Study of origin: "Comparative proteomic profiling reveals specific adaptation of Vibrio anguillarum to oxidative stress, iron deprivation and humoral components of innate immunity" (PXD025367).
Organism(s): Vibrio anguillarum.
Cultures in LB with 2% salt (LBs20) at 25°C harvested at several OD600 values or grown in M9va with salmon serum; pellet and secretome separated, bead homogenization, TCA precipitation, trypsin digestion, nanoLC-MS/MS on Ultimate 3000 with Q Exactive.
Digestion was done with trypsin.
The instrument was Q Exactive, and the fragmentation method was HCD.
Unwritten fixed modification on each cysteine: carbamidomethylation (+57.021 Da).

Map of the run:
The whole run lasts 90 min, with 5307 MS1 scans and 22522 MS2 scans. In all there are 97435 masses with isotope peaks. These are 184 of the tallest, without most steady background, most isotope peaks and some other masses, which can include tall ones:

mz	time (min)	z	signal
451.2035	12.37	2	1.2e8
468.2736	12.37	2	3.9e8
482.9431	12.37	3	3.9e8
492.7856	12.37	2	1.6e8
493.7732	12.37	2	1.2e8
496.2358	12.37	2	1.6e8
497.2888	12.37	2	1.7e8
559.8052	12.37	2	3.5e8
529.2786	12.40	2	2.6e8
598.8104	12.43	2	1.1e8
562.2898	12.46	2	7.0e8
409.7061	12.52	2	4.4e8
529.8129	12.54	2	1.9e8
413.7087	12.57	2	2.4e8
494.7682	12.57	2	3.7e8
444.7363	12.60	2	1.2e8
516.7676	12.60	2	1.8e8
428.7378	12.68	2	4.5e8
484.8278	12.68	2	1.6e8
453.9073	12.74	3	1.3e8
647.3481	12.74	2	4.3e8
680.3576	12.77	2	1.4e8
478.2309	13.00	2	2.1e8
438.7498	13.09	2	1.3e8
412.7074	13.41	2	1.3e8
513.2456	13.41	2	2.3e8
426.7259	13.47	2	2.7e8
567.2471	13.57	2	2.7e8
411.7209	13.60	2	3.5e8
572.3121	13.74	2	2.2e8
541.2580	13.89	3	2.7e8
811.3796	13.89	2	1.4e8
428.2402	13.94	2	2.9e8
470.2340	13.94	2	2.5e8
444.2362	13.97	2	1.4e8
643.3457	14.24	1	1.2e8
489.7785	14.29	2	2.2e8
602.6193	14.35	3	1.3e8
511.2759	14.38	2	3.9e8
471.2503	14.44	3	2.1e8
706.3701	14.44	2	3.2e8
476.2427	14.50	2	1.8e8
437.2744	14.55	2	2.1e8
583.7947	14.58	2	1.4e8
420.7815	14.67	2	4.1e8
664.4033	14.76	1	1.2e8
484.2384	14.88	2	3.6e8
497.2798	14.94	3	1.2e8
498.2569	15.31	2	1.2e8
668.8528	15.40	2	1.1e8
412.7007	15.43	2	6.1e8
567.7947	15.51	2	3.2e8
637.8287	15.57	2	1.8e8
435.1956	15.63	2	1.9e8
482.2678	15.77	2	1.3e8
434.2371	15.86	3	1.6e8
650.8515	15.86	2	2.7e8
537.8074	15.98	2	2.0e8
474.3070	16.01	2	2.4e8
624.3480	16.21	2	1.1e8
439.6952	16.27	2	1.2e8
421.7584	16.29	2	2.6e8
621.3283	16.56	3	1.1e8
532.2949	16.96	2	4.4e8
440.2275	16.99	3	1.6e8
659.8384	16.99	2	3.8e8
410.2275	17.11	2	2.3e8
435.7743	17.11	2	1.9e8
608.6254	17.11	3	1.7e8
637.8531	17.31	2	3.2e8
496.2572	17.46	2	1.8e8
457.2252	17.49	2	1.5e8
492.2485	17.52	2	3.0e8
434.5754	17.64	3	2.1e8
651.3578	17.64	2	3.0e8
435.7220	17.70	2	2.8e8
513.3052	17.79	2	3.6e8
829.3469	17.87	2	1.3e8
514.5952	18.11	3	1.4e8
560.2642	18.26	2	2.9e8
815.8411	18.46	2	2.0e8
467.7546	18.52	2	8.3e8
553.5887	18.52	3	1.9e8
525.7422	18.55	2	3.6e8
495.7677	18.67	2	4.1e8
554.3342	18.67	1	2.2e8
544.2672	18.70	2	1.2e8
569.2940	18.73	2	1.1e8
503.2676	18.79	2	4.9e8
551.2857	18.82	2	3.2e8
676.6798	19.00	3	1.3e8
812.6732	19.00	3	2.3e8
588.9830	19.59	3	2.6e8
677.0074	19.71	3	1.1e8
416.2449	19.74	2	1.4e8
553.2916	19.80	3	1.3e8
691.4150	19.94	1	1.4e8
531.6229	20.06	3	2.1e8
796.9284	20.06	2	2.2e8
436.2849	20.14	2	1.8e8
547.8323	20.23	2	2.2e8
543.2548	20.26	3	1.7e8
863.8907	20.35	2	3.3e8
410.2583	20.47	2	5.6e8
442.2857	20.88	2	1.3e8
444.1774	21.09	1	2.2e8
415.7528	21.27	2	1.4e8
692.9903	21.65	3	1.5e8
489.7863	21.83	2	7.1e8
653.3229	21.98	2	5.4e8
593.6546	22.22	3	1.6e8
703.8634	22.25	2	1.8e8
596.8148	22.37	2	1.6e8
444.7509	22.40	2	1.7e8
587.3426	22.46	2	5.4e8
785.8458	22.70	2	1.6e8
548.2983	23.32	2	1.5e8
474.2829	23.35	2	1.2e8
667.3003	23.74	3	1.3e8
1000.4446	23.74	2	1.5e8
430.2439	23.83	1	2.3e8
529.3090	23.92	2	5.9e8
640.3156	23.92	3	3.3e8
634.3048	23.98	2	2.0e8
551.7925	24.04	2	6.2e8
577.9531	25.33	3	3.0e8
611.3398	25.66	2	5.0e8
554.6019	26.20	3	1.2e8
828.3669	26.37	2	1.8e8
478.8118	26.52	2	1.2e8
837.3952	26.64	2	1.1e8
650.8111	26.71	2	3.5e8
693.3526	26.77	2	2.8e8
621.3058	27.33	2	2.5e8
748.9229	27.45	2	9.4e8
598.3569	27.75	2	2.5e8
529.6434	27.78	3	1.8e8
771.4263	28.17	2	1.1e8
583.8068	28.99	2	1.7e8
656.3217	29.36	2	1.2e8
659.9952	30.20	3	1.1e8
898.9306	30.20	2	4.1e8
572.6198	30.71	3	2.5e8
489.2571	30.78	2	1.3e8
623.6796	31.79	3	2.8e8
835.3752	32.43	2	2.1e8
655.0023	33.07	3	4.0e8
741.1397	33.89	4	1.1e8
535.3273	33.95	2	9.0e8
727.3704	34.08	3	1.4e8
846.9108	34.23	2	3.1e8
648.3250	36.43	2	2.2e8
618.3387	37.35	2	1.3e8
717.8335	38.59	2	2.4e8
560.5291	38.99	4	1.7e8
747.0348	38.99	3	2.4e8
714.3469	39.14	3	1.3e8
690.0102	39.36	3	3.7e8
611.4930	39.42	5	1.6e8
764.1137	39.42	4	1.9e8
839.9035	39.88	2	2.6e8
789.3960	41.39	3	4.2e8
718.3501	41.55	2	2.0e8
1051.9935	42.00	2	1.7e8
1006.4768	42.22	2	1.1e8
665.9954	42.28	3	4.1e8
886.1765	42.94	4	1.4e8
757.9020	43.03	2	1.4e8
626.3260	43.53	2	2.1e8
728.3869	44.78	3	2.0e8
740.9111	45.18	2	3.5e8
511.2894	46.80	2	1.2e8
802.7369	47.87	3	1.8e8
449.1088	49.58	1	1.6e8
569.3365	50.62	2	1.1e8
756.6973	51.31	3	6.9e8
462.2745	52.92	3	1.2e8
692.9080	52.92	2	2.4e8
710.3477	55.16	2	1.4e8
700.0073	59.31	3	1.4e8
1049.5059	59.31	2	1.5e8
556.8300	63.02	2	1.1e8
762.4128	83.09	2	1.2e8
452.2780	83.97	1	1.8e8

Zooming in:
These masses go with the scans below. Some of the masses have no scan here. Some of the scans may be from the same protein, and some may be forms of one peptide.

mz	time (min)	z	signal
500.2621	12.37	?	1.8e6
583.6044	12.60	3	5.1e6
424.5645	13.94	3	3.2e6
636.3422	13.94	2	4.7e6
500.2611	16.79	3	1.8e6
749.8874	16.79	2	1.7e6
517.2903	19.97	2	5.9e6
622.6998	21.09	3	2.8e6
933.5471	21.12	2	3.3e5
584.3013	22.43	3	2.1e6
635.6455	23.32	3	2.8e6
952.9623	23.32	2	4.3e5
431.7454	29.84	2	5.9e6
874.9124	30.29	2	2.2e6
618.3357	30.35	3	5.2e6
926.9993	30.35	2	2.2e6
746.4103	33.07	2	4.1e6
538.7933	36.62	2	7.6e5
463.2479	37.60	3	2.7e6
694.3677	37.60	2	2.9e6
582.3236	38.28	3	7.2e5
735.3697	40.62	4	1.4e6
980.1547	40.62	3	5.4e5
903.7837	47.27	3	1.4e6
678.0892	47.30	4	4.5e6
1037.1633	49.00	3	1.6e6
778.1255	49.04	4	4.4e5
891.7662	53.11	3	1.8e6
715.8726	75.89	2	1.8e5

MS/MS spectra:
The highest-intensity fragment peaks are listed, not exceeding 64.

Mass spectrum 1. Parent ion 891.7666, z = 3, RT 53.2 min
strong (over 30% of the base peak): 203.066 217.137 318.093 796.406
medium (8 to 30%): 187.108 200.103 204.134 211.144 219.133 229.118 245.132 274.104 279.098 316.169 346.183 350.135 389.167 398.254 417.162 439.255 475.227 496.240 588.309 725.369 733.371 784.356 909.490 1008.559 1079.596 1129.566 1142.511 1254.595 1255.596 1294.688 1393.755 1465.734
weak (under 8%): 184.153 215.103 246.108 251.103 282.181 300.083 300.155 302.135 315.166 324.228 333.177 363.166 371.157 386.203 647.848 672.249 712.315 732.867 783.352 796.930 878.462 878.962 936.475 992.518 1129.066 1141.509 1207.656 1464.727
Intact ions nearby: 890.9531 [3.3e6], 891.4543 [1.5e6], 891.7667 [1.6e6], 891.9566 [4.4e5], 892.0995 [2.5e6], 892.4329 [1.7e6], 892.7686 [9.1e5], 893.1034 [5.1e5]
Marked peaks: 346.18: y3 +NGR, 475.23: y4 +E, 588.31: y5 +I, 725.37: y6 +H, 796.41: y7 +A, 909.49: y8 +I, 1008.56: y9 +V, 1079.60: y10 +A, 1207.66: y11 +Q, 1294.69: y12 +S, 647.85: y12(2+), 1393.76: y13 +V, 796.93: y15(2+) +AQ, 878.46: y16(2+) +Y, 992.52: y18(2+) +LD, 1129.07: y21(2+) +SDA, 203.07: b2 +SD, 318.09: b3 +D, 417.16: b4 +V, 300.08: b3-H2O, 672.25: b7-H2O, 389.17: a4, 187.11: internal-VS, 200.10: internal-AQ, 215.10: internal-DV, 229.12: internal-LD, 251.10: internal-DY-CO, 274.10: internal-SDA, 279.10: internal-DY, 300.16: internal-DAL, 302.14: internal-DVS, 315.17: internal-QVS, 350.14: internal-DYA, 363.17: internal-YAQ, 386.20: internal-AQVS, 878.96: y16(2+) M+1, 1129.57: y21(2+) M+1
First choice: SDDVSDALDYAQVSQAVIAHIENGR
How sure: 99%
Also possible: none
From: 7,8-dihydroneopterin aldolase (DYL72_10095, A0A1Q1JV43)

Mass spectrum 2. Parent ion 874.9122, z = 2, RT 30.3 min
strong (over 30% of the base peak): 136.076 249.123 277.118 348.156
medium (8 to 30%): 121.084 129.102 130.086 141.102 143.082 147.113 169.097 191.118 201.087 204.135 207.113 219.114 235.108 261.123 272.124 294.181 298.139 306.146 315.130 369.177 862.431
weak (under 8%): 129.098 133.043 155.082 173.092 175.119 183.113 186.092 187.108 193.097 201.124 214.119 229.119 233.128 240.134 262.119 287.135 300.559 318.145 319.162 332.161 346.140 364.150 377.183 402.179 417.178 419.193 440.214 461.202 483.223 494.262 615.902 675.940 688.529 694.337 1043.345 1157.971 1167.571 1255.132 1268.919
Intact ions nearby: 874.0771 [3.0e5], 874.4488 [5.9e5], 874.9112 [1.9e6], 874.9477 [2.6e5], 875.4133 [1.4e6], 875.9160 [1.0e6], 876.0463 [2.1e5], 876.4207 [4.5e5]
Marked peaks: 147.11: y1 +K, 294.18: y2 +F, 494.26: y4 +AE, 694.34: y6 +EA, 862.43: y8 +PA, 1167.57: y11 +AAY, 277.12: b2 +FE, 348.16: b3 +A, 129.10: y1-H2O, 130.09: y1-NH3, 249.12: a2, 141.10: internal-PA-CO, 143.08: internal-AA, 169.10: internal-PA, 173.09: internal-EA-CO, 201.09: internal-EA, 207.11: internal-AY-CO, 214.12: internal-AAA, 233.13: internal-YP-CO, 235.11: internal-AY, 261.12: internal-YP, 272.12: internal-AEA, 298.14: internal-PAE, 306.15: internal-AYA, 332.16: internal-AYP, 346.14: internal-EAY-H2O, 364.15: internal-EAY, 369.18: internal-PAEA, 377.18: internal-AYAA, 419.19: internal-AAEF, 440.21: internal-PAEAA, 461.20: internal-YPAE, 136.08: imm(Y)
First choice: FEAYAAAYPAEAAEFK
How sure: 70%
Also possible: another sequence or form - 30%
From: Transketolase (tkt, A0A7U6FQ80), if the peptide is right

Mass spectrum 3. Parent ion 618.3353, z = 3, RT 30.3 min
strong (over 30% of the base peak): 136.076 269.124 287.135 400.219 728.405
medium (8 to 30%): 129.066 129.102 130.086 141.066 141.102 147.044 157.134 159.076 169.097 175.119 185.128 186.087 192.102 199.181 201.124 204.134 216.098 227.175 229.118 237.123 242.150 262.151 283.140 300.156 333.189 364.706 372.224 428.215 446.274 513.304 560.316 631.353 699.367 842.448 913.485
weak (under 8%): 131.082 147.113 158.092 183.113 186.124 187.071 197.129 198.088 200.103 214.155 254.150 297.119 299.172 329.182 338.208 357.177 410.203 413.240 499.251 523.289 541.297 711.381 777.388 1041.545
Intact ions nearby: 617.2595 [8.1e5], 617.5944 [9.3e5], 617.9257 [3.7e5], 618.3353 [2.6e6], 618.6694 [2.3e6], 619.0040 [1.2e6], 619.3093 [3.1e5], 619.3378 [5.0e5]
Marked peaks: 175.12: y1 +R, 262.15: y2 +S, 333.19: y3 +A, 446.27: y4 +I, 560.32: y5 +N, 631.35: y6 +A, 728.41: y7 +P, 364.71: y7(2+), 842.45: y8 +N, 913.49: y9 +A, 1041.55: y10 +Q, 159.08: b2 +AS, 287.14: b3 +Q, 400.22: b4 +I, 513.30: b5 +I, 699.37: b7 +AD, 158.09: y1-NH3, 711.38: y7-NH3, 141.07: b2-H2O, 269.12: b3-H2O, 131.08: a2, 372.22: a4, 141.10: internal-PA-CO, 157.13: internal-IA-CO, 169.10: internal-PA, 185.13: internal-IA, 186.09: internal-AN, 187.07: internal-AD, 198.09: internal-SQ-H2O, 199.18: internal-II-CO, 200.10: internal-QA, 201.12: internal-DL-CO, 214.16: internal-QI-CO, 216.10: internal-SQ, 227.18: internal-II, 229.12: internal-DL, 242.15: internal-QI, 283.14: internal-ANP, 299.17: internal-ANI, 300.16: internal-IAD, 329.18: internal-SQI, 357.18: internal-DLQ, 413.24: internal-IIAD, 428.22: internal-ADLQ
First choice: ASQIIADLQANPANIASR
How sure: 99%
Also possible: none
From: Transketolase (tkt, A0A7U6FQ80)

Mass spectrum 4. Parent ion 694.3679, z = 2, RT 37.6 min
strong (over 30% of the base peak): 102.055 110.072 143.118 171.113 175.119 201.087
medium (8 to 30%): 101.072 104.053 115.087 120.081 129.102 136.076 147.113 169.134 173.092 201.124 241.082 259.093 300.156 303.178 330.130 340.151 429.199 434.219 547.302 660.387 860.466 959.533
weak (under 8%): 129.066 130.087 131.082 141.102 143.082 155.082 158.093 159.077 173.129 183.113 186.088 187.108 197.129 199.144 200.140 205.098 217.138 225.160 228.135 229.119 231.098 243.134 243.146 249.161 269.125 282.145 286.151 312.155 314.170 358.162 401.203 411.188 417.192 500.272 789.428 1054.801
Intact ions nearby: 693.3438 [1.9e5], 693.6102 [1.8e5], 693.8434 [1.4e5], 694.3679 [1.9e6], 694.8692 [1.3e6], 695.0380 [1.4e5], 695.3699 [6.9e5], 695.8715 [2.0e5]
Marked peaks: 175.12: y1 +R, 303.18: y2 +Q, 434.22: y3 +M, 547.30: y4 +L, 660.39: y5 +L, 789.43: y6 +E, 860.47: y7 +A, 959.53: y8 +V, 171.11: b2 +VA, 300.16: b3 +E, 429.20: b4 +E, 158.09: y1-NH3, 286.15: y2-NH3, 417.19: y3-NH3, 282.15: b3-H2O, 411.19: b4-H2O, 143.12: a2, 401.20: a4, 173.09: internal-AE-CO, 201.09: internal-AE, 201.12: internal-EV-CO, 229.12: internal-EV, 231.10: internal-EE-CO, 241.08: internal-EE-H2O, 243.13: internal-EL, 259.09: internal-EE, 314.17: internal-AEL, 330.13: internal-AEE, 340.15: internal-EEV-H2O, 358.16: internal-EEV, 101.07: imm(Q), 102.06: imm(E), 104.05: imm(M)
First choice: VAEEVAELLMQR
How sure: 80%
Also possible: VAEEVAELIMQR - 20%
From: 7,8-dihydroneopterin aldolase (DYL72_10095, A0A1Q1JV43)

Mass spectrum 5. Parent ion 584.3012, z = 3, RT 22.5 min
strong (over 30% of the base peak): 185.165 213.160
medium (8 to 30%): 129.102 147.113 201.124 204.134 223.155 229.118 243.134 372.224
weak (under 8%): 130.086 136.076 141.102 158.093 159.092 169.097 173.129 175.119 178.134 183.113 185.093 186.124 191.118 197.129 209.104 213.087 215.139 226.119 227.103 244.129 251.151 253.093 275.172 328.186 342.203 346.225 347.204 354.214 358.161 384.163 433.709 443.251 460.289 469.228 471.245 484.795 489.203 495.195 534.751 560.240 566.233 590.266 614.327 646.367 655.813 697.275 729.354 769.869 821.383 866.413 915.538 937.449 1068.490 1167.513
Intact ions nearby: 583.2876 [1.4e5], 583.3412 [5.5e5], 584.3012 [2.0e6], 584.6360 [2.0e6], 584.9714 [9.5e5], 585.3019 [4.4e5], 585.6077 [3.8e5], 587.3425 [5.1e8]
Marked peaks: 147.11: y1 +K, 204.13: y2 +G, 275.17: y3 +A, 372.22: y4 +P, 614.33: y6 +NQ, 729.35: y7 +D, 866.41: y8 +H, 433.71: y8(2+), 937.45: y9 +A, 469.23: y9(2+), 1068.49: y10 +M, 534.75: y10(2+), 655.81: y12(2+) +IE, 769.87: y14(2+) +LD, 213.16: b2 +LV, 129.10: y1-H2O, 130.09: y1-NH3, 186.12: y2-H2O, 354.21: y4-H2O, 590.27: y11-H2O(2+), 185.17: a2, 141.10: internal-PA-CO, 169.10: internal-PA, 201.12: internal-LD-CO, 209.10: internal-AH, 215.14: internal-IE-CO, 226.12: internal-QP, 229.12: internal-LD, 243.13: internal-IE, 253.09: internal-HD, 328.19: internal-VLD, 342.20: internal-LDI, 358.16: internal-DIE, 471.25: internal-LDIE, 489.20: internal-DIEM, 495.20: internal-HDNQ
First choice: LVLDIEMAHDNQPAGK
How sure: 99%
Also possible: none
From: 7,8-dihydroneopterin aldolase (DYL72_10095, A0A1Q1JV43)

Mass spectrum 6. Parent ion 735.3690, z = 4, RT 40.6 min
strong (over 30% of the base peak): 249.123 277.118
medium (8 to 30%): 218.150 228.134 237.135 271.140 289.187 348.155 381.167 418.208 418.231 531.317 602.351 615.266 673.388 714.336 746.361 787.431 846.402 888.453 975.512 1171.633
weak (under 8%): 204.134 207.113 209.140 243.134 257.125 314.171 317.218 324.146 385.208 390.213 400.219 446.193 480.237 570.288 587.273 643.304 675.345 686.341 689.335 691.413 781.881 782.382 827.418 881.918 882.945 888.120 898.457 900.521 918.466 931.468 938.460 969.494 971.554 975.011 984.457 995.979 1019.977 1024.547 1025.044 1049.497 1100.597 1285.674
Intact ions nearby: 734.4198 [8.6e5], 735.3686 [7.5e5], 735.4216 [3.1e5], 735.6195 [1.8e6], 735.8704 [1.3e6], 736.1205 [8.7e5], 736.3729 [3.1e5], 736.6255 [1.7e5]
Marked peaks: 218.15: y2 +AK, 289.19: y3 +A, 418.23: y4 +E, 531.32: y5 +I, 602.35: y6 +A, 673.39: y7 +A, 787.43: y8 +N, 900.52: y9 +I, 971.55: y10 +A, 1100.60: y11 +E, 1171.63: y12 +A, 1285.67: y13 +N, 882.95: y18(2+), 918.47: y19(2+) +A, 975.01: y20(2+) +I, 1024.55: y21(2+) +V, 888.12: y26(3+), 277.12: b2 +FE, 348.16: b3 +A, 446.19: b7(2+), 984.46: b18(2+), 1019.98: b19(2+) +A, 400.22: y4-H2O, 249.12: a2, 209.14: internal-HV-CO, 228.13: internal-IN, 237.14: internal-HV, 243.13: internal-IE, 257.13: internal-NAA, 314.17: internal-EAI, 324.15: internal-WH, 381.17: internal-GWH, 385.21: internal-AEAI, 480.24: internal-GWHV, 888.45: y26(3+) M+1, 975.51: y20(2+) M+1, 1025.04: y21(2+) M+1
First choice: FEAYGWHVIAAVDGHNAEAINAAIEAAK
How sure: 99%
Also possible: none
From: Transketolase (tkt, A0A7U6FQ80)

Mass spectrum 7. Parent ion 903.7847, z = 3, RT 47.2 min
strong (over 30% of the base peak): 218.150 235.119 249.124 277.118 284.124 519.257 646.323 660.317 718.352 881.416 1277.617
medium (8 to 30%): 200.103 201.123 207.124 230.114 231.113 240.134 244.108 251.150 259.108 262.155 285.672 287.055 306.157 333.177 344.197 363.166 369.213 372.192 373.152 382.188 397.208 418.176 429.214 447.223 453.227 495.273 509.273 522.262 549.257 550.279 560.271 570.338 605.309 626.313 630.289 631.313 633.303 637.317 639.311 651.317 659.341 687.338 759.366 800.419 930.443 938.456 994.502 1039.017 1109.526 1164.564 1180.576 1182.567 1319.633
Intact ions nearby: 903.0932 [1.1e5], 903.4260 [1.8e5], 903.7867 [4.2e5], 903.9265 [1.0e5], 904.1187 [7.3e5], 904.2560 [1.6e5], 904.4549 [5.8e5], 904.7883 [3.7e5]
Marked peaks: 218.15: y2 +AK, 333.18: y3 +D, 519.26: y4 +W, 718.35: y6 +AQ, 881.42: y7 +Y, 994.50: y8 +I, 1109.53: y9 +D, 1277.62: y11 +PA, 639.31: y11(2+), 1039.02: y18(2+), 277.12: b2 +EF, 447.22: b4 +LG, 633.30: b5 +W, 938.46: b8 +PHA, 1182.57: b10 +PF, 1319.63: b11 +H, 660.32: b11(2+), 201.12: y2-NH3, 630.29: y5-NH3, 687.34: y12-NH3(2+), 259.11: b2-H2O, 372.19: b3-H2O, 429.21: b4-H2O, 1164.56: b10-H2O, 651.32: b11-H2O(2+), 249.12: a2, 605.31: a5, 200.10: internal-AQ, 207.12: internal-PH-CO, 235.12: internal-PH, 244.11: internal-GW, 251.15: internal-HI, 284.12: internal-PAD, 306.16: internal-PHA, 363.17: internal-YAQ, 373.15: internal-WDA, 382.19: internal-PFH, 397.21: internal-IPAD, 453.23: internal-HAPF, 495.27: internal-PFHI, 550.28: internal-PHAPF, 560.27: internal-PADIY, 631.31: internal-PADIYA
First choice: EFLGWPHAPFHIPADIYAQWDAK
How sure: 99%
Also possible: none
From: Transketolase (tkt, A0A7U6FQ80)

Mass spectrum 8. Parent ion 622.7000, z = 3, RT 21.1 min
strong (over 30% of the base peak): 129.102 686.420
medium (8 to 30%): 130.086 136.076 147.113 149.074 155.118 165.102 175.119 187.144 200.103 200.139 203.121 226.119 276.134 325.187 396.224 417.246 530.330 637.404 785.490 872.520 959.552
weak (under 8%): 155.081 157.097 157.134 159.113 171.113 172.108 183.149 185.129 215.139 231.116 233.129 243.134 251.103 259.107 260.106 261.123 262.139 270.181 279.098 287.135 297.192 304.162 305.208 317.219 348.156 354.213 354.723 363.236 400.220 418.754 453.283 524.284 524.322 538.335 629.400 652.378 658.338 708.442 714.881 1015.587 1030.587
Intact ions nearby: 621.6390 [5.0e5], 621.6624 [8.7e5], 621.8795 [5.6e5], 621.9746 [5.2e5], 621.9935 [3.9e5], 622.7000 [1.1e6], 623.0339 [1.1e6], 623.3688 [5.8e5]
Marked peaks: 175.12: y1 +R, 304.16: y2 +E, 417.25: y3 +I, 530.33: y4 +I, 629.40: y5 +V, 686.42: y6 +G, 785.49: y7 +V, 872.52: y8 +S, 959.55: y9 +S, 1030.59: y10 +A, 185.13: b2 +LA, 538.34: b6, 637.40: b7 +V, 708.44: b8 +A, 354.72: b8(2+), 418.75: b9(2+) +Q, 287.14: y2-NH3, 400.22: y3-NH3, 157.13: a2, 226.12: internal-PGA, 270.18: internal-GVI, 297.19: internal-AKP, 325.19: internal-PGAV, 354.21: internal-AKPG, 396.22: internal-PGAVA, 524.28: internal-PGAVAQ
First choice: LAKPGAVAQASSVGVIIER
How sure: 99%
Also possible: none
From: 7,8-dihydroneopterin aldolase (DYL72_10095, A0A1Q1JV43)

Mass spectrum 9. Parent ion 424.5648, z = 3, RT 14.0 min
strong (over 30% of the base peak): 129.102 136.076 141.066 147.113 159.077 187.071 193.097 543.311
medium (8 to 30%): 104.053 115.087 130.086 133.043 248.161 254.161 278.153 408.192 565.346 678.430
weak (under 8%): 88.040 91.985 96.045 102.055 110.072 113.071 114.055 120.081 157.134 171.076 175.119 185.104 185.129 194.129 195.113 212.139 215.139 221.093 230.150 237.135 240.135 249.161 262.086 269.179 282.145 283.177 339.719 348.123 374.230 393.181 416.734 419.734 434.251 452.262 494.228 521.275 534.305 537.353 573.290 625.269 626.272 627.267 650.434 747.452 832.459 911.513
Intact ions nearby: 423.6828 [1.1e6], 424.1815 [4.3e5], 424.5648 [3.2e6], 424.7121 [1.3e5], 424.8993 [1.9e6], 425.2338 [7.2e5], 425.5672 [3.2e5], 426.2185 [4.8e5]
Marked peaks: 147.11: y1 +K, 248.16: y2 +T, 408.19: y3 +C, 521.28: y4 +I, 832.46: y7 +PTL, 416.73: y7(2+), 543.31: y9(2+) +PR, 187.07: b2 +AD, 129.10: y1-H2O, 130.09: y1-NH3, 230.15: y2-H2O, 534.31: y9-H2O(2+), 159.08: a2, 452.26: internal-PRPT, 565.35: internal-PRPTL, 678.43: internal-PRPTLI, 88.04: imm(D), 133.04: imm(C(cam))
First choice: ADPRPTLICTK
How sure: 99%
Also possible: none
From: Transketolase (tkt, A0A7U6FQ80)

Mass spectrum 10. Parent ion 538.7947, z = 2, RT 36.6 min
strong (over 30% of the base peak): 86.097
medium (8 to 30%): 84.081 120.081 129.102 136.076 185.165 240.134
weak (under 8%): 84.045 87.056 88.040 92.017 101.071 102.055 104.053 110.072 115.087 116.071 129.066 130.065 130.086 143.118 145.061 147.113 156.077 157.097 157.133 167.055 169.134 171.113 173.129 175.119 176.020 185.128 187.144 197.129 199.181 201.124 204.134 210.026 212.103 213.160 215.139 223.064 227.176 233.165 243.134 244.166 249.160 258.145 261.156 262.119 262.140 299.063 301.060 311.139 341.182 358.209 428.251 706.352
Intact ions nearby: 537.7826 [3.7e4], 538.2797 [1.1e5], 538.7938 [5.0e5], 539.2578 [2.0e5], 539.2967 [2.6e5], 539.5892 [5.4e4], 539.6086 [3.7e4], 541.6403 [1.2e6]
Marked peaks: 147.11: y1 +K, 261.16: y2 +N, 358.21: y3 +P, 706.35: y7, 145.06: b1 +(+43.01)-T, 258.15: b2 +I, 428.25: b4 +IG, 129.10: y1-H2O, 130.09: y1-NH3, 341.18: y3-NH3, 240.13: b2-H2O, 143.12: internal-IG-CO, 171.11: internal-IG, 199.18: internal-II-CO, 212.10: internal-PN, 227.18: internal-II, 262.12: internal-GFG, 84.08: imm(K-NH3), 86.10: imm(L/I), 87.06: imm(N), 120.08: imm(F)
First choice: (+43.01)-TIIGFGSPNK
How sure: 90%
Also possible: none
From: Transketolase (tkt, A0A7U6FQ80)

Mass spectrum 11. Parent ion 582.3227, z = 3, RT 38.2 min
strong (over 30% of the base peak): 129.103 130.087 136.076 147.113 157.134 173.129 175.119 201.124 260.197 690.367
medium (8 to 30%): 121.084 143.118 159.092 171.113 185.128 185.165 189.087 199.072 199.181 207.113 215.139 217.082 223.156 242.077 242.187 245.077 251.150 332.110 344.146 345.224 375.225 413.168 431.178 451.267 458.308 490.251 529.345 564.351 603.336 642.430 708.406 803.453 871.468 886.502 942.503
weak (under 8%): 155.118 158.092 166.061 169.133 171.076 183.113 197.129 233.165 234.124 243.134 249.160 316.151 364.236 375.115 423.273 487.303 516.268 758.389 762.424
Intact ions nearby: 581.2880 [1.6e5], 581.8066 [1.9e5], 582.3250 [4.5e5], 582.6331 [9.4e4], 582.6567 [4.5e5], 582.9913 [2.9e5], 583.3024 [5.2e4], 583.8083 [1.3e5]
Marked peaks: 147.11: y1 +K, 260.20: y2 +L, 375.23: y3 +D, 490.25: y4 +D, 603.34: y5 +I, 690.37: y6 +S, 803.45: y7 +L, 201.12: b2 +SL, 451.27: b4 +LH, 564.35: b5 +L, 708.41: b7 +SG, 871.47: b8 +Y, 942.50: b9 +A, 129.10: y1-H2O, 130.09: y1-NH3, 242.19: y2-H2O, 183.11: b2-H2O, 173.13: a2, 423.27: a4, 157.13: internal-AL-CO, 185.13: internal-AL, 223.16: internal-LH-CO, 251.15: internal-LH, 316.15: internal-SID, 344.15: internal-IDD, 364.24: internal-LLH, 431.18: internal-SIDD, 136.08: imm(Y)
First choice: SLLHLSGYALSIDDLK
How sure: 99%
Also possible: none
From: Transketolase (tkt, A0A7U6FQ80)

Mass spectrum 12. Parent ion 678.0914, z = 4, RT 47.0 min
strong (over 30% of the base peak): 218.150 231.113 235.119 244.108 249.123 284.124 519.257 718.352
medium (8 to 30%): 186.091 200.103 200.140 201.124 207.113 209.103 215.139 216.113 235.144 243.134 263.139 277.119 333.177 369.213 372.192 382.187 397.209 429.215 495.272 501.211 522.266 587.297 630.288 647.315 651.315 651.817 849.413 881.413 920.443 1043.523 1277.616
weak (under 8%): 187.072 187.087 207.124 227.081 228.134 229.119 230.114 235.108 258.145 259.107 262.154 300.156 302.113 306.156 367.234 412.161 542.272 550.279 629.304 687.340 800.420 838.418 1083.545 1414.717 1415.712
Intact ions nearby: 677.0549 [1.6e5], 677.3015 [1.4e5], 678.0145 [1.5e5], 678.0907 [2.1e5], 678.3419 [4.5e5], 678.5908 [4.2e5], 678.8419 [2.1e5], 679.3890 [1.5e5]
The same neutral mass as scan 7, in a different charge state and at about the same time. Shared peaks include that scan's b2, y2, y3, y4, y6, y7 and y11.
Marked peaks: 218.15: y2 +AK, 333.18: y3 +D, 519.26: y4 +W, 647.32: y5 +Q, 718.35: y6 +A, 881.41: y7 +Y, 1277.62: y11, 277.12: b2 +EF, 200.14: y2-H2O, 201.12: y2-NH3, 629.30: y5-H2O, 630.29: y5-NH3, 687.34: y12-NH3(2+), 259.11: b2-H2O, 372.19: b3-H2O, 429.22: b4-H2O, 920.44: b8-H2O, 651.32: b11-H2O(2+), 1414.72: b12-H2O, 249.12: a2, 187.07: internal-AD, 200.10: internal-AQ, 207.11: internal-YA-CO, 207.12: internal-PH-CO, 209.10: internal-HA, 216.11: internal-GW-CO, 229.12: internal-DI, 235.11: internal-YA, 235.12: internal-PH, 244.11: internal-GW, 284.12: internal-PAD, 300.16: internal-ADI, 302.11: internal-WD, 306.16: internal-PHA, 382.19: internal-PFH, 397.21: internal-IPAD, 495.27: internal-PFHI, 501.21: internal-AQWD, 550.28: internal-PHAPF, 651.82: b11-H2O(2+) M+1, 1415.71: b12-H2O M+1
First choice: EFLGWPHAPFHIPADIYAQWDAK
How sure: 90%
Also possible: none
From: Transketolase (tkt, A0A7U6FQ80)

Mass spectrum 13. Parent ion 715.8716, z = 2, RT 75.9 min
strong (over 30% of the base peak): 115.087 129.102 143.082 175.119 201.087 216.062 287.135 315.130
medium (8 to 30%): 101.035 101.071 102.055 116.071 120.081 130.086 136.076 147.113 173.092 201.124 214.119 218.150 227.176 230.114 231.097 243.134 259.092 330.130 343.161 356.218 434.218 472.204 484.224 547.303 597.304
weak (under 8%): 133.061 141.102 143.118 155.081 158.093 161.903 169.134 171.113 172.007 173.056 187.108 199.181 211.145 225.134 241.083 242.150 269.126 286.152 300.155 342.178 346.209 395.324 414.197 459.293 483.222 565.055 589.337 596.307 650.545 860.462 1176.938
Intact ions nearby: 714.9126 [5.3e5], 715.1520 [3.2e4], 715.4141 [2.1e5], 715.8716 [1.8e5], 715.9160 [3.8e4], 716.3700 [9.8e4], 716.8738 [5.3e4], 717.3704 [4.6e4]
Marked peaks: 175.12: y1 +R, 434.22: y3 +MQ, 547.30: y4 +I, 860.46: y7 +AEL, 143.08: b1 +(+43.01)-V, 214.12: b2 +A, 343.16: b3 +E, 472.20: b4 +E, 158.09: y1-NH3, 286.15: y2-NH3, 115.09: a1, 300.16: internal-EVA, 330.13: internal-AEE, 356.22: internal-ELI, 101.07: imm(Q), 102.06: imm(E)
First choice: (+43.01)-VAEEVAELIMQR
How sure: 45%
Also possible: (+43.01)-VAEEVAELLMQR - 45%
From: 7,8-dihydroneopterin aldolase (DYL72_10095, A0A1Q1JV43)

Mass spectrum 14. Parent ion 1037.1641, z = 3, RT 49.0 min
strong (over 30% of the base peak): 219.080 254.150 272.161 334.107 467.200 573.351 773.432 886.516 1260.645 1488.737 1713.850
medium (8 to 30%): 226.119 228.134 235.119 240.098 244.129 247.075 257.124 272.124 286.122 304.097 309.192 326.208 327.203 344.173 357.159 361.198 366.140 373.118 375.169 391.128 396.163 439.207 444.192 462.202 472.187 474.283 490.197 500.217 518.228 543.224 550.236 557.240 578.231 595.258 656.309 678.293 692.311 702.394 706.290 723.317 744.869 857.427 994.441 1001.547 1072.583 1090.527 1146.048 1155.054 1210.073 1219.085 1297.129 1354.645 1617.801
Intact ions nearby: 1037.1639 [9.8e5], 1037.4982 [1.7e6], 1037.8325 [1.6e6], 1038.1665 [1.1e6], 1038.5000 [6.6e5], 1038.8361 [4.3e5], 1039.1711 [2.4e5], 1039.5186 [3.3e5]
Marked peaks: 361.20: y2 +WR, 474.28: y3 +L, 573.35: y4 +V, 702.39: y5 +E, 773.43: y6 +A, 886.52: y7 +I, 1001.55: y8 +D, 1072.58: y9 +A, 1260.65: y11 +GM, 1488.74: y13 +PM, 744.87: y13(2+), 1713.85: y16 +PGA, 857.43: y16(2+), 1090.53: y21(2+), 272.16: b3 +ALS, 518.23: b5 +MD, 344.17: y2-NH3, 1146.05: y22-NH3(2+), 1210.07: y23-NH3(2+), 254.15: b3-H2O, 500.22: b5-H2O, 557.24: b6-H2O, 656.31: b7-H2O, 219.08: internal-SM, 226.12: internal-PGA, 228.13: internal-VQ, 235.12: internal-HP, 247.08: internal-MD, 257.12: internal-QQ, 272.12: internal-DGV, 286.12: internal-PMG, 304.10: internal-MDG, 334.11: internal-SMD, 357.16: internal-GAPM, 391.13: internal-SMDG, 396.16: internal-NSGH
First choice: ALSMDGVQQANSGHPGAPMGMADIAEVLWR
How sure: 90%
Also possible: none
From: Transketolase (tkt, A0A7U6FQ80)

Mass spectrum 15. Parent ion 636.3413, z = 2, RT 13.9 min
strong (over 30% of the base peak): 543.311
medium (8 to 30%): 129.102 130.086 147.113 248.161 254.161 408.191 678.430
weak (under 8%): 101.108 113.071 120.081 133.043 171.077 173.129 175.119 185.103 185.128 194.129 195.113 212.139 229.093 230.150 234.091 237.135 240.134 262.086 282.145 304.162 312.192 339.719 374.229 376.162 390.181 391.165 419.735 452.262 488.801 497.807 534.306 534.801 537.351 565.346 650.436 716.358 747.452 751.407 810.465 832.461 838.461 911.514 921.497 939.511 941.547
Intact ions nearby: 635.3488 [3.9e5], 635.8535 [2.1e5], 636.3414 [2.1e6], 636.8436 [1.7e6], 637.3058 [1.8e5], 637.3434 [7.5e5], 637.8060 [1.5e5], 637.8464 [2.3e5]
The same neutral mass as scan 9, at another charge and at about the same time. The peaks in common include that scan's y1, y2, y3, y7 and y9(2+).
Marked peaks: 147.11: y1 +K, 248.16: y2 +T, 408.19: y3 +C, 832.46: y7, 543.31: y9(2+) +PR, 751.41: b7, 129.10: y1-H2O, 130.09: y1-NH3, 230.15: y2-H2O, 390.18: y3-H2O, 391.17: y3-NH3, 534.31: y9-H2O(2+), 534.80: y9-NH3(2+), 234.09: internal-CT-CO, 254.16: internal-PR, 262.09: internal-CT, 312.19: internal-PTL, 452.26: internal-PRPT, 565.35: internal-PRPTL, 678.43: internal-PRPTLI, 101.11: imm(K), 133.04: imm(C(cam))
First choice: ADPRPTLICTK
How sure: 99%
Also possible: none
From: Transketolase (tkt, A0A7U6FQ80)

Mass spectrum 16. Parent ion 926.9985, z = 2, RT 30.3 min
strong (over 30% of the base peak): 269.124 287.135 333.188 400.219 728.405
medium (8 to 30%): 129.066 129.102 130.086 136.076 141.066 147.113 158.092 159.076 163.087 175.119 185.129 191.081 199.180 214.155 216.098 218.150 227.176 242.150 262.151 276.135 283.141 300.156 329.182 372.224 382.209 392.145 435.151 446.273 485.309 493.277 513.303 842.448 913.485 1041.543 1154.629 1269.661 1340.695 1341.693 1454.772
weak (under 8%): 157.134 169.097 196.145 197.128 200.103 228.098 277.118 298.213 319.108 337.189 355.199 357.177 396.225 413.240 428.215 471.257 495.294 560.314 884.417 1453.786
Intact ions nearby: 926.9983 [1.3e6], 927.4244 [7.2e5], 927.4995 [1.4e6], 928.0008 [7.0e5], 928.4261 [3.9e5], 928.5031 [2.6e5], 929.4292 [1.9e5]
The same neutral mass as scan 3, in a different charge state and at about the same time. Shared peaks include scan 3's y2, y3, y4, y5, y7, y8, y9 and y10.
Marked peaks: 175.12: y1 +R, 262.15: y2 +S, 333.19: y3 +A, 446.27: y4 +I, 560.31: y5 +N, 728.41: y7 +PA, 842.45: y8 +N, 913.49: y9 +A, 1041.54: y10 +Q, 1154.63: y11 +L, 1269.66: y12 +D, 1340.70: y13 +A, 1453.79: y14 +I, 159.08: b2 +AS, 287.14: b3 +Q, 400.22: b4 +I, 513.30: b5 +I, 158.09: y1-NH3, 141.07: b2-H2O, 269.12: b3-H2O, 382.21: b4-H2O, 495.29: b5-H2O, 372.22: a4, 485.31: a5, 157.13: internal-IA-CO, 169.10: internal-PA, 185.13: internal-IA, 199.18: internal-II-CO, 200.10: internal-QA, 214.16: internal-QI-CO, 216.10: internal-SQ, 227.18: internal-II, 242.15: internal-QI, 283.14: internal-ANP, 298.21: internal-IIA, 300.16: internal-IAD, 329.18: internal-SQI, 357.18: internal-DLQ, 396.23: internal-PANI, 413.24: internal-IIAD, 428.22: internal-ADLQ, 1341.69: y13 M+1
First choice: ASQIIADLQANPANIASR
How sure: 99%
Also possible: none
From: Transketolase (tkt, A0A7U6FQ80)

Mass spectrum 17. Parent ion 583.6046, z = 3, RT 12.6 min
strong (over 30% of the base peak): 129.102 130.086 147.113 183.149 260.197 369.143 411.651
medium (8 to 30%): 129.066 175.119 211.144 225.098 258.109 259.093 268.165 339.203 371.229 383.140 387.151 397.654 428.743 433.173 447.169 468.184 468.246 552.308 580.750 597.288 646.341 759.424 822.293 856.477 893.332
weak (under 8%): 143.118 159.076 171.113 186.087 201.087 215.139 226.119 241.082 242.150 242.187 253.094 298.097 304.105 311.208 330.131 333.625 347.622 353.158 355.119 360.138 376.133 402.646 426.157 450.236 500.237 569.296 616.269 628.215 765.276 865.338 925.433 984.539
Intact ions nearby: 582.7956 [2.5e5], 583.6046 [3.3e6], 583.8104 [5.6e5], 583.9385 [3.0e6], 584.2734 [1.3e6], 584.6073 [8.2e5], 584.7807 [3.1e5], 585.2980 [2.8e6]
Marked peaks: 147.11: y1 +K, 260.20: y2 +I, 646.34: y6, 759.42: y7 +L, 856.48: y8 +P, 428.74: y8(2+), 984.54: y10 +GA, 129.07: b2 +AG, 353.16: b4 +SH, 468.18: b5 +D, 628.22: b6 +C, 765.28: b7 +H, 383.14: b7(2+), 822.29: b8 +G, 411.65: b8(2+), 893.33: b9 +A, 447.17: b9(2+), 580.75: b12(2+) +PLG, 616.27: b13(2+) +A, 129.10: y1-H2O, 130.09: y1-NH3, 242.19: y2-H2O, 371.23: y3-H2O, 402.65: b8-H2O(2+), 865.34: a9, 143.12: internal-LG-CO, 171.11: internal-LG, 183.15: internal-PL-CO, 201.09: internal-AE, 211.14: internal-PL, 225.10: internal-SH, 226.12: internal-GAP, 241.08: internal-EE-H2O, 242.15: internal-LGA, 253.09: internal-HD, 258.11: internal-GAE, 259.09: internal-EE, 268.17: internal-PLG, 298.10: internal-CH, 330.13: internal-AEE, 339.20: internal-GAPL, 355.12: internal-CHG, 387.15: internal-GAEE, 426.16: internal-CHGA, 468.25: internal-PLGAE, 597.29: internal-PLGAEE
First choice: AGSHDCHGAPLGAEEIK
How sure: 99%
Also possible: none
From: Transketolase (tkt, A0A7U6FQ80)

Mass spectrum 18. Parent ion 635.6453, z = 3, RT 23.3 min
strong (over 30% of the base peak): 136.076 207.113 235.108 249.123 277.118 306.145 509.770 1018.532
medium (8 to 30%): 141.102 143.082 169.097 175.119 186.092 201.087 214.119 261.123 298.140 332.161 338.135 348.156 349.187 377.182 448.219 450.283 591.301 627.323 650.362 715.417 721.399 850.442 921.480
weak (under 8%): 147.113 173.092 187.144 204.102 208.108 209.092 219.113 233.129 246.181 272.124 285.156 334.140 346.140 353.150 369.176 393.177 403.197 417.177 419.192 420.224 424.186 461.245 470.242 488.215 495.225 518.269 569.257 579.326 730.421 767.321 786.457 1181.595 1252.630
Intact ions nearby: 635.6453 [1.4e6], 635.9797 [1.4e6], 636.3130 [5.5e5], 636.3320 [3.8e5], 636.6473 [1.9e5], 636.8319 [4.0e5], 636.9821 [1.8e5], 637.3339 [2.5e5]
Marked peaks: 175.12: y1 +R, 450.28: y3 +FK, 579.33: y4 +E, 650.36: y5 +A, 721.40: y6 +A, 850.44: y7 +E, 921.48: y8 +A, 461.25: y8(2+), 1018.53: y9 +P, 509.77: y9(2+), 1181.60: y10 +Y, 591.30: y10(2+), 1252.63: y11 +A, 277.12: b2 +FE, 348.16: b3 +A, 249.12: a2, 141.10: internal-PA-CO, 143.08: internal-AA, 169.10: internal-PA, 173.09: internal-EA-CO, 201.09: internal-EA, 207.11: internal-AY-CO, 214.12: internal-AAA, 233.13: internal-YP-CO, 235.11: internal-AY, 261.12: internal-YP, 272.12: internal-AEA, 298.14: internal-PAE, 306.15: internal-AYA, 332.16: internal-AYP, 369.18: internal-PAEA, 377.18: internal-AYAA, 403.20: internal-AAYP, 419.19: internal-AAEF, 569.26: internal-PAEAAE, 136.08: imm(Y)
First choice: FEAYAAAYPAEAAEFKR
How sure: 99%
Also possible: none
From: Transketolase (tkt, A0A7U6FQ80)

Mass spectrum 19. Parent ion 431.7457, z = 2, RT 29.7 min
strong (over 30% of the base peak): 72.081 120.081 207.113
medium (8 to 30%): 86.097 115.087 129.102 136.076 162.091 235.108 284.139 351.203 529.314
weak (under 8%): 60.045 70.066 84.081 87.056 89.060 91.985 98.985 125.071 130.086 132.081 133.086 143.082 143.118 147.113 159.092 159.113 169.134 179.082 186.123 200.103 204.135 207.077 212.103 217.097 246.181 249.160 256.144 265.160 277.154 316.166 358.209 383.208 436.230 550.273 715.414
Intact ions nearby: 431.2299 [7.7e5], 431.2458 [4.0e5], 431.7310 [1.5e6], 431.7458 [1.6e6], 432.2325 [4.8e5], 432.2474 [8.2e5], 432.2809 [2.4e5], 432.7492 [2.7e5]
Marked peaks: 147.11: y1 +K, 246.18: y2 +V, 529.31: y4 +PW, 265.16: y4(2+), 715.41: y6 +SV, 358.21: y6(2+), 235.11: b2 +FS, 129.10: y1-H2O, 130.09: y1-NH3, 217.10: b2-H2O, 316.17: b3-H2O, 207.11: a2, 256.14: internal-PW-CO, 284.14: internal-PW, 383.21: internal-VPW, 60.05: imm(S), 70.07: imm(P), 72.08: imm(V), 84.08: imm(K-NH3), 120.08: imm(F), 159.09: imm(W)
First choice: FSVPWVK
How sure: 65%
Also possible: another sequence or form - 35%
From: 7,8-dihydroneopterin aldolase (DYL72_10095, A0A1Q1JV43), if the peptide is right

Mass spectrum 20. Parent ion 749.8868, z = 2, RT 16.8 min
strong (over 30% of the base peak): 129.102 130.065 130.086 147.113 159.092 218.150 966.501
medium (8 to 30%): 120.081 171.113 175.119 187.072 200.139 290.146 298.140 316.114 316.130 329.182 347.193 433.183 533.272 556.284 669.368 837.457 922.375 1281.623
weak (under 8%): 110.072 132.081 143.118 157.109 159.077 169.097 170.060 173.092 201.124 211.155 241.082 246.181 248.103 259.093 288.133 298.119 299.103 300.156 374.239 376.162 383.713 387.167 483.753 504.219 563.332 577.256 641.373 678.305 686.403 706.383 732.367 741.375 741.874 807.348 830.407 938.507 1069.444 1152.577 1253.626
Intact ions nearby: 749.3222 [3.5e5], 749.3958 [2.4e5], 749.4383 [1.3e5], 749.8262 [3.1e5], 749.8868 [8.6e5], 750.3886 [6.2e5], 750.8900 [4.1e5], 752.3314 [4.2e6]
Marked peaks: 147.11: y1 +K, 218.15: y2 +A, 347.19: y3 +E, 533.27: y4 +W, 830.41: y7 +PAE, 556.28: b5, 669.37: b6 +L, 383.71: b7(2+) +P, 837.46: b8 +A, 966.50: b9 +E, 483.75: b9(2+), 1152.58: b10 +W, 1281.62: b11 +E, 129.10: y1-H2O, 130.09: y1-NH3, 200.14: y2-H2O, 201.12: y2-NH3, 329.18: y3-H2O, 641.37: a6, 938.51: a9, 1253.63: a11, 741.38: precursor-NH3(2+), 159.08: internal-GE-CO, 169.10: internal-PA, 187.07: internal-GE, 288.13: internal-EW-CO, 298.12: internal-EW-H2O, 298.14: internal-PAE, 300.16: internal-GEL, 316.13: internal-EW, 387.17: internal-AEW, 159.09: imm(W), 741.87: precursor-NH3(2+) M+1
First choice: RVNGELPAEWEAK
How sure: 99%
Also possible: none
From: Transketolase (tkt, A0A7U6FQ80)

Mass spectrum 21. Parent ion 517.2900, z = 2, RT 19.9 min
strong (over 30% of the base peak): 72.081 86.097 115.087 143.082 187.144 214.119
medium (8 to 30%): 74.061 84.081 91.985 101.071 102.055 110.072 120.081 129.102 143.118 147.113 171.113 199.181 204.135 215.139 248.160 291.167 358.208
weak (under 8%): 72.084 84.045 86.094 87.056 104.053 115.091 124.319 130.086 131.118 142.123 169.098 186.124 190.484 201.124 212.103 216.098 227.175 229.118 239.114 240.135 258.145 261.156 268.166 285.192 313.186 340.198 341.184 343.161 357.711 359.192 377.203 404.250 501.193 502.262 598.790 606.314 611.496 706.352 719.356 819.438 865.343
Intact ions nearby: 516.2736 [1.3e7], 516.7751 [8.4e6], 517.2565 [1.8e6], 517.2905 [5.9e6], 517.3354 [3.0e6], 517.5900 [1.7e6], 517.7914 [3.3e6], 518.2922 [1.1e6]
Compared with scan 10, this peptide measures about 43.01 Da lighter. Recurring here: scan 10's y1, y2, y3 and y7. Shifted by that mass: that scan's b2 to 215.14.
Marked peaks: 147.11: y1 +K, 261.16: y2 +N, 358.21: y3 +P, 502.26: y5 +GS, 706.35: y7 +GF, 819.44: y8 +I, 215.14: b2 +TI, 129.10: y1-H2O, 130.09: y1-NH3, 340.20: y3-H2O, 341.18: y3-NH3, 74.06: a1, 187.14: a2, 84.08: imm(K-NH3), 86.10: imm(L/I), 87.06: imm(N), 120.08: imm(F)
First choice: TIIGFGSPNK
How sure: 80%
Also possible: another sequence or form - 20%
From: Transketolase (tkt, A0A7U6FQ80), if the peptide is right

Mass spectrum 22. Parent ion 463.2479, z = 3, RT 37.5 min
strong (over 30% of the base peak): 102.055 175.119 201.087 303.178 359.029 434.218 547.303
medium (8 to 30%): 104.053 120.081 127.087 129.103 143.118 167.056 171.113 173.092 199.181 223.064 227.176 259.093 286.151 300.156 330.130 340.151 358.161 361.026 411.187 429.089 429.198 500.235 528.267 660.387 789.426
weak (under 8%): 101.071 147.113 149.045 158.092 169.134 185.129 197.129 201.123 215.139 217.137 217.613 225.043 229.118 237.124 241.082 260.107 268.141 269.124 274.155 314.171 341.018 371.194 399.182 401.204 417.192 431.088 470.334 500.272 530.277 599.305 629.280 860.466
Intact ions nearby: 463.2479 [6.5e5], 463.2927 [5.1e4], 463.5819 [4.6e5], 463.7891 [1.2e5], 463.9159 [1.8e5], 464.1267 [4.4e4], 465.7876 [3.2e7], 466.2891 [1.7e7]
Marked peaks: 175.12: y1 +R, 303.18: y2 +Q, 434.22: y3 +M, 217.61: y3(2+), 547.30: y4 +L, 274.16: y4(2+), 660.39: y5 +L, 789.43: y6 +E, 860.47: y7 +A, 171.11: b2 +VA, 300.16: b3 +E, 429.20: b4 +E, 528.27: b5 +V, 599.31: b6 +A, 158.09: y1-NH3, 286.15: y2-NH3, 417.19: y3-NH3, 530.28: y4-NH3, 411.19: b4-H2O, 143.12: a2, 401.20: a4, 500.27: a5, 173.09: internal-AE-CO, 199.18: internal-LL-CO, 201.09: internal-AE, 201.12: internal-EV-CO, 227.18: internal-LL, 229.12: internal-EV, 241.08: internal-EE-H2O, 259.09: internal-EE, 260.11: internal-MQ, 314.17: internal-AEL, 330.13: internal-AEE, 340.15: internal-EEV-H2O, 358.16: internal-EEV, 101.07: imm(Q), 102.06: imm(E), 104.05: imm(M)
First choice: VAEEVAELLMQR
How sure: 80%
Also possible: VAEEVAELIMQR - 20%
From: 7,8-dihydroneopterin aldolase (DYL72_10095, A0A1Q1JV43)

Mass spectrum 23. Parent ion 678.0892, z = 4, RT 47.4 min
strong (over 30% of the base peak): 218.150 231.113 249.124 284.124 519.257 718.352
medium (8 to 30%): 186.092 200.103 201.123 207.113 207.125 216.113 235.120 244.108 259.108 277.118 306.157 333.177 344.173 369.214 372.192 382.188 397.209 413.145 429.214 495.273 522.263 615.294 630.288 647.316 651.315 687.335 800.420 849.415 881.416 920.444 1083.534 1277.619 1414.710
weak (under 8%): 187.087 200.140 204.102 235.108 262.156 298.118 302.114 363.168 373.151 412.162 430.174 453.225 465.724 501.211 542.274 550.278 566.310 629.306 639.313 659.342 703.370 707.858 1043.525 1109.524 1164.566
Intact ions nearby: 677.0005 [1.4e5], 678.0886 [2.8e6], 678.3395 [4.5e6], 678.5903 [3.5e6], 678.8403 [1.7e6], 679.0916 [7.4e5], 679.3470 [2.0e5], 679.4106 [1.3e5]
The same neutral mass as scan 7, at another charge and at about the same time. The peaks in common include that scan's y2, y3, y4, y6, y7, y9, y11 and y11(2+).
Marked peaks: 218.15: y2 +AK, 333.18: y3 +D, 519.26: y4 +W, 647.32: y5 +Q, 718.35: y6 +A, 881.42: y7 +Y, 1109.52: y9 +DI, 1277.62: y11 +PA, 639.31: y11(2+), 277.12: b2 +EF, 200.14: y2-H2O, 201.12: y2-NH3, 629.31: y5-H2O, 630.29: y5-NH3, 687.34: y12-NH3(2+), 259.11: b2-H2O, 372.19: b3-H2O, 429.21: b4-H2O, 615.29: b5-H2O, 920.44: b8-H2O, 1164.57: b10-H2O, 651.32: b11-H2O(2+), 1414.71: b12-H2O, 707.86: b12-H2O(2+), 249.12: a2, 200.10: internal-AQ, 207.11: internal-YA-CO, 207.13: internal-PH-CO, 216.11: internal-GW-CO, 235.11: internal-YA, 235.12: internal-PH, 244.11: internal-GW, 284.12: internal-PAD, 302.11: internal-WD, 306.16: internal-PHA, 363.17: internal-YAQ, 373.15: internal-WDA, 382.19: internal-PFH, 397.21: internal-IPAD, 430.17: internal-QWD, 453.23: internal-HAPF, 495.27: internal-PFHI, 501.21: internal-AQWD, 550.28: internal-PHAPF
First choice: EFLGWPHAPFHIPADIYAQWDAK
How sure: 90%
Also possible: none
From: Transketolase (tkt, A0A7U6FQ80)

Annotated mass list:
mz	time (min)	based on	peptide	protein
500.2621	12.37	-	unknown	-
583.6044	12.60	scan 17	AGSHDCHGAPLGAEEIK	tkt
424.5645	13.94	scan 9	ADPRPTLICTK	tkt
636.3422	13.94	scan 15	ADPRPTLICTK	tkt
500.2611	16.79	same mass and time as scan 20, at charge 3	RVNGELPAEWEAK	tkt
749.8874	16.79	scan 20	RVNGELPAEWEAK	tkt
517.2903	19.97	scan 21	TIIGFGSPNK (uncertain)	tkt, if the peptide is right
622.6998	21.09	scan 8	LAKPGAVAQASSVGVIIER	7,8-dihydroneopterin aldolase (A0A1Q1JV43)
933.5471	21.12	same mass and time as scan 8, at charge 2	LAKPGAVAQASSVGVIIER	7,8-dihydroneopterin aldolase (A0A1Q1JV43)
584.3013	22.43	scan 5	LVLDIEMAHDNQPAGK	7,8-dihydroneopterin aldolase (A0A1Q1JV43)
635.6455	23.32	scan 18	FEAYAAAYPAEAAEFKR	tkt
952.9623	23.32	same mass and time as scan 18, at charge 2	FEAYAAAYPAEAAEFKR	tkt
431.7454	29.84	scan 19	FSVPWVK (uncertain)	7,8-dihydroneopterin aldolase (A0A1Q1JV43), if the peptide is right
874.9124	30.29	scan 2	FEAYAAAYPAEAAEFK (uncertain)	tkt, if the peptide is right
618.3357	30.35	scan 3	ASQIIADLQANPANIASR	tkt
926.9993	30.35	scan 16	ASQIIADLQANPANIASR	tkt
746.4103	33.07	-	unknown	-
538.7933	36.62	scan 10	(+43.01)-TIIGFGSPNK	tkt
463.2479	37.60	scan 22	VAEEVAELLMQR (I or L uncertain)	7,8-dihydroneopterin aldolase (A0A1Q1JV43)
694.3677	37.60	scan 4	VAEEVAELLMQR (I or L uncertain)	7,8-dihydroneopterin aldolase (A0A1Q1JV43)
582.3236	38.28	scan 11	SLLHLSGYALSIDDLK	tkt
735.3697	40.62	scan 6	FEAYGWHVIAAVDGHNAEAINAAIEAAK	tkt
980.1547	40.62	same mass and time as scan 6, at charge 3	FEAYGWHVIAAVDGHNAEAINAAIEAAK	tkt
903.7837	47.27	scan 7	EFLGWPHAPFHIPADIYAQWDAK	tkt
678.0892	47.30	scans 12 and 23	EFLGWPHAPFHIPADIYAQWDAK	tkt
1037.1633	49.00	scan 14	ALSMDGVQQANSGHPGAPMGMADIAEVLWR	tkt
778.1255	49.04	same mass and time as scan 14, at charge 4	ALSMDGVQQANSGHPGAPMGMADIAEVLWR	tkt
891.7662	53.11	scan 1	SDDVSDALDYAQVSQAVIAHIENGR	7,8-dihydroneopterin aldolase (A0A1Q1JV43)
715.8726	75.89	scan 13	(+43.01)-VAEEVAELIMQR (I or L uncertain)	7,8-dihydroneopterin aldolase (A0A1Q1JV43)

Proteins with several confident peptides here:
- Scans 1, 4, 5, 8, 13 and 22: 5 peptides of 7,8-dihydroneopterin aldolase (DYL72_10095, A0A1Q1JV43). These scans cover residues 28-68, 75-86 and 96-114 of its 117 residues. Scan 19 may belong here too.
- Scans 3, 6, 7, 9, 10, 11, 12, 14, 15, 16, 17, 18, 20 and 23: 10 peptides of Transketolase (tkt, A0A7U6FQ80). These scans cover residues 36-65, 96-111, 228-293, 297-319 and 333-380 of its 687 residues. Scans 2 and 21 may belong here too.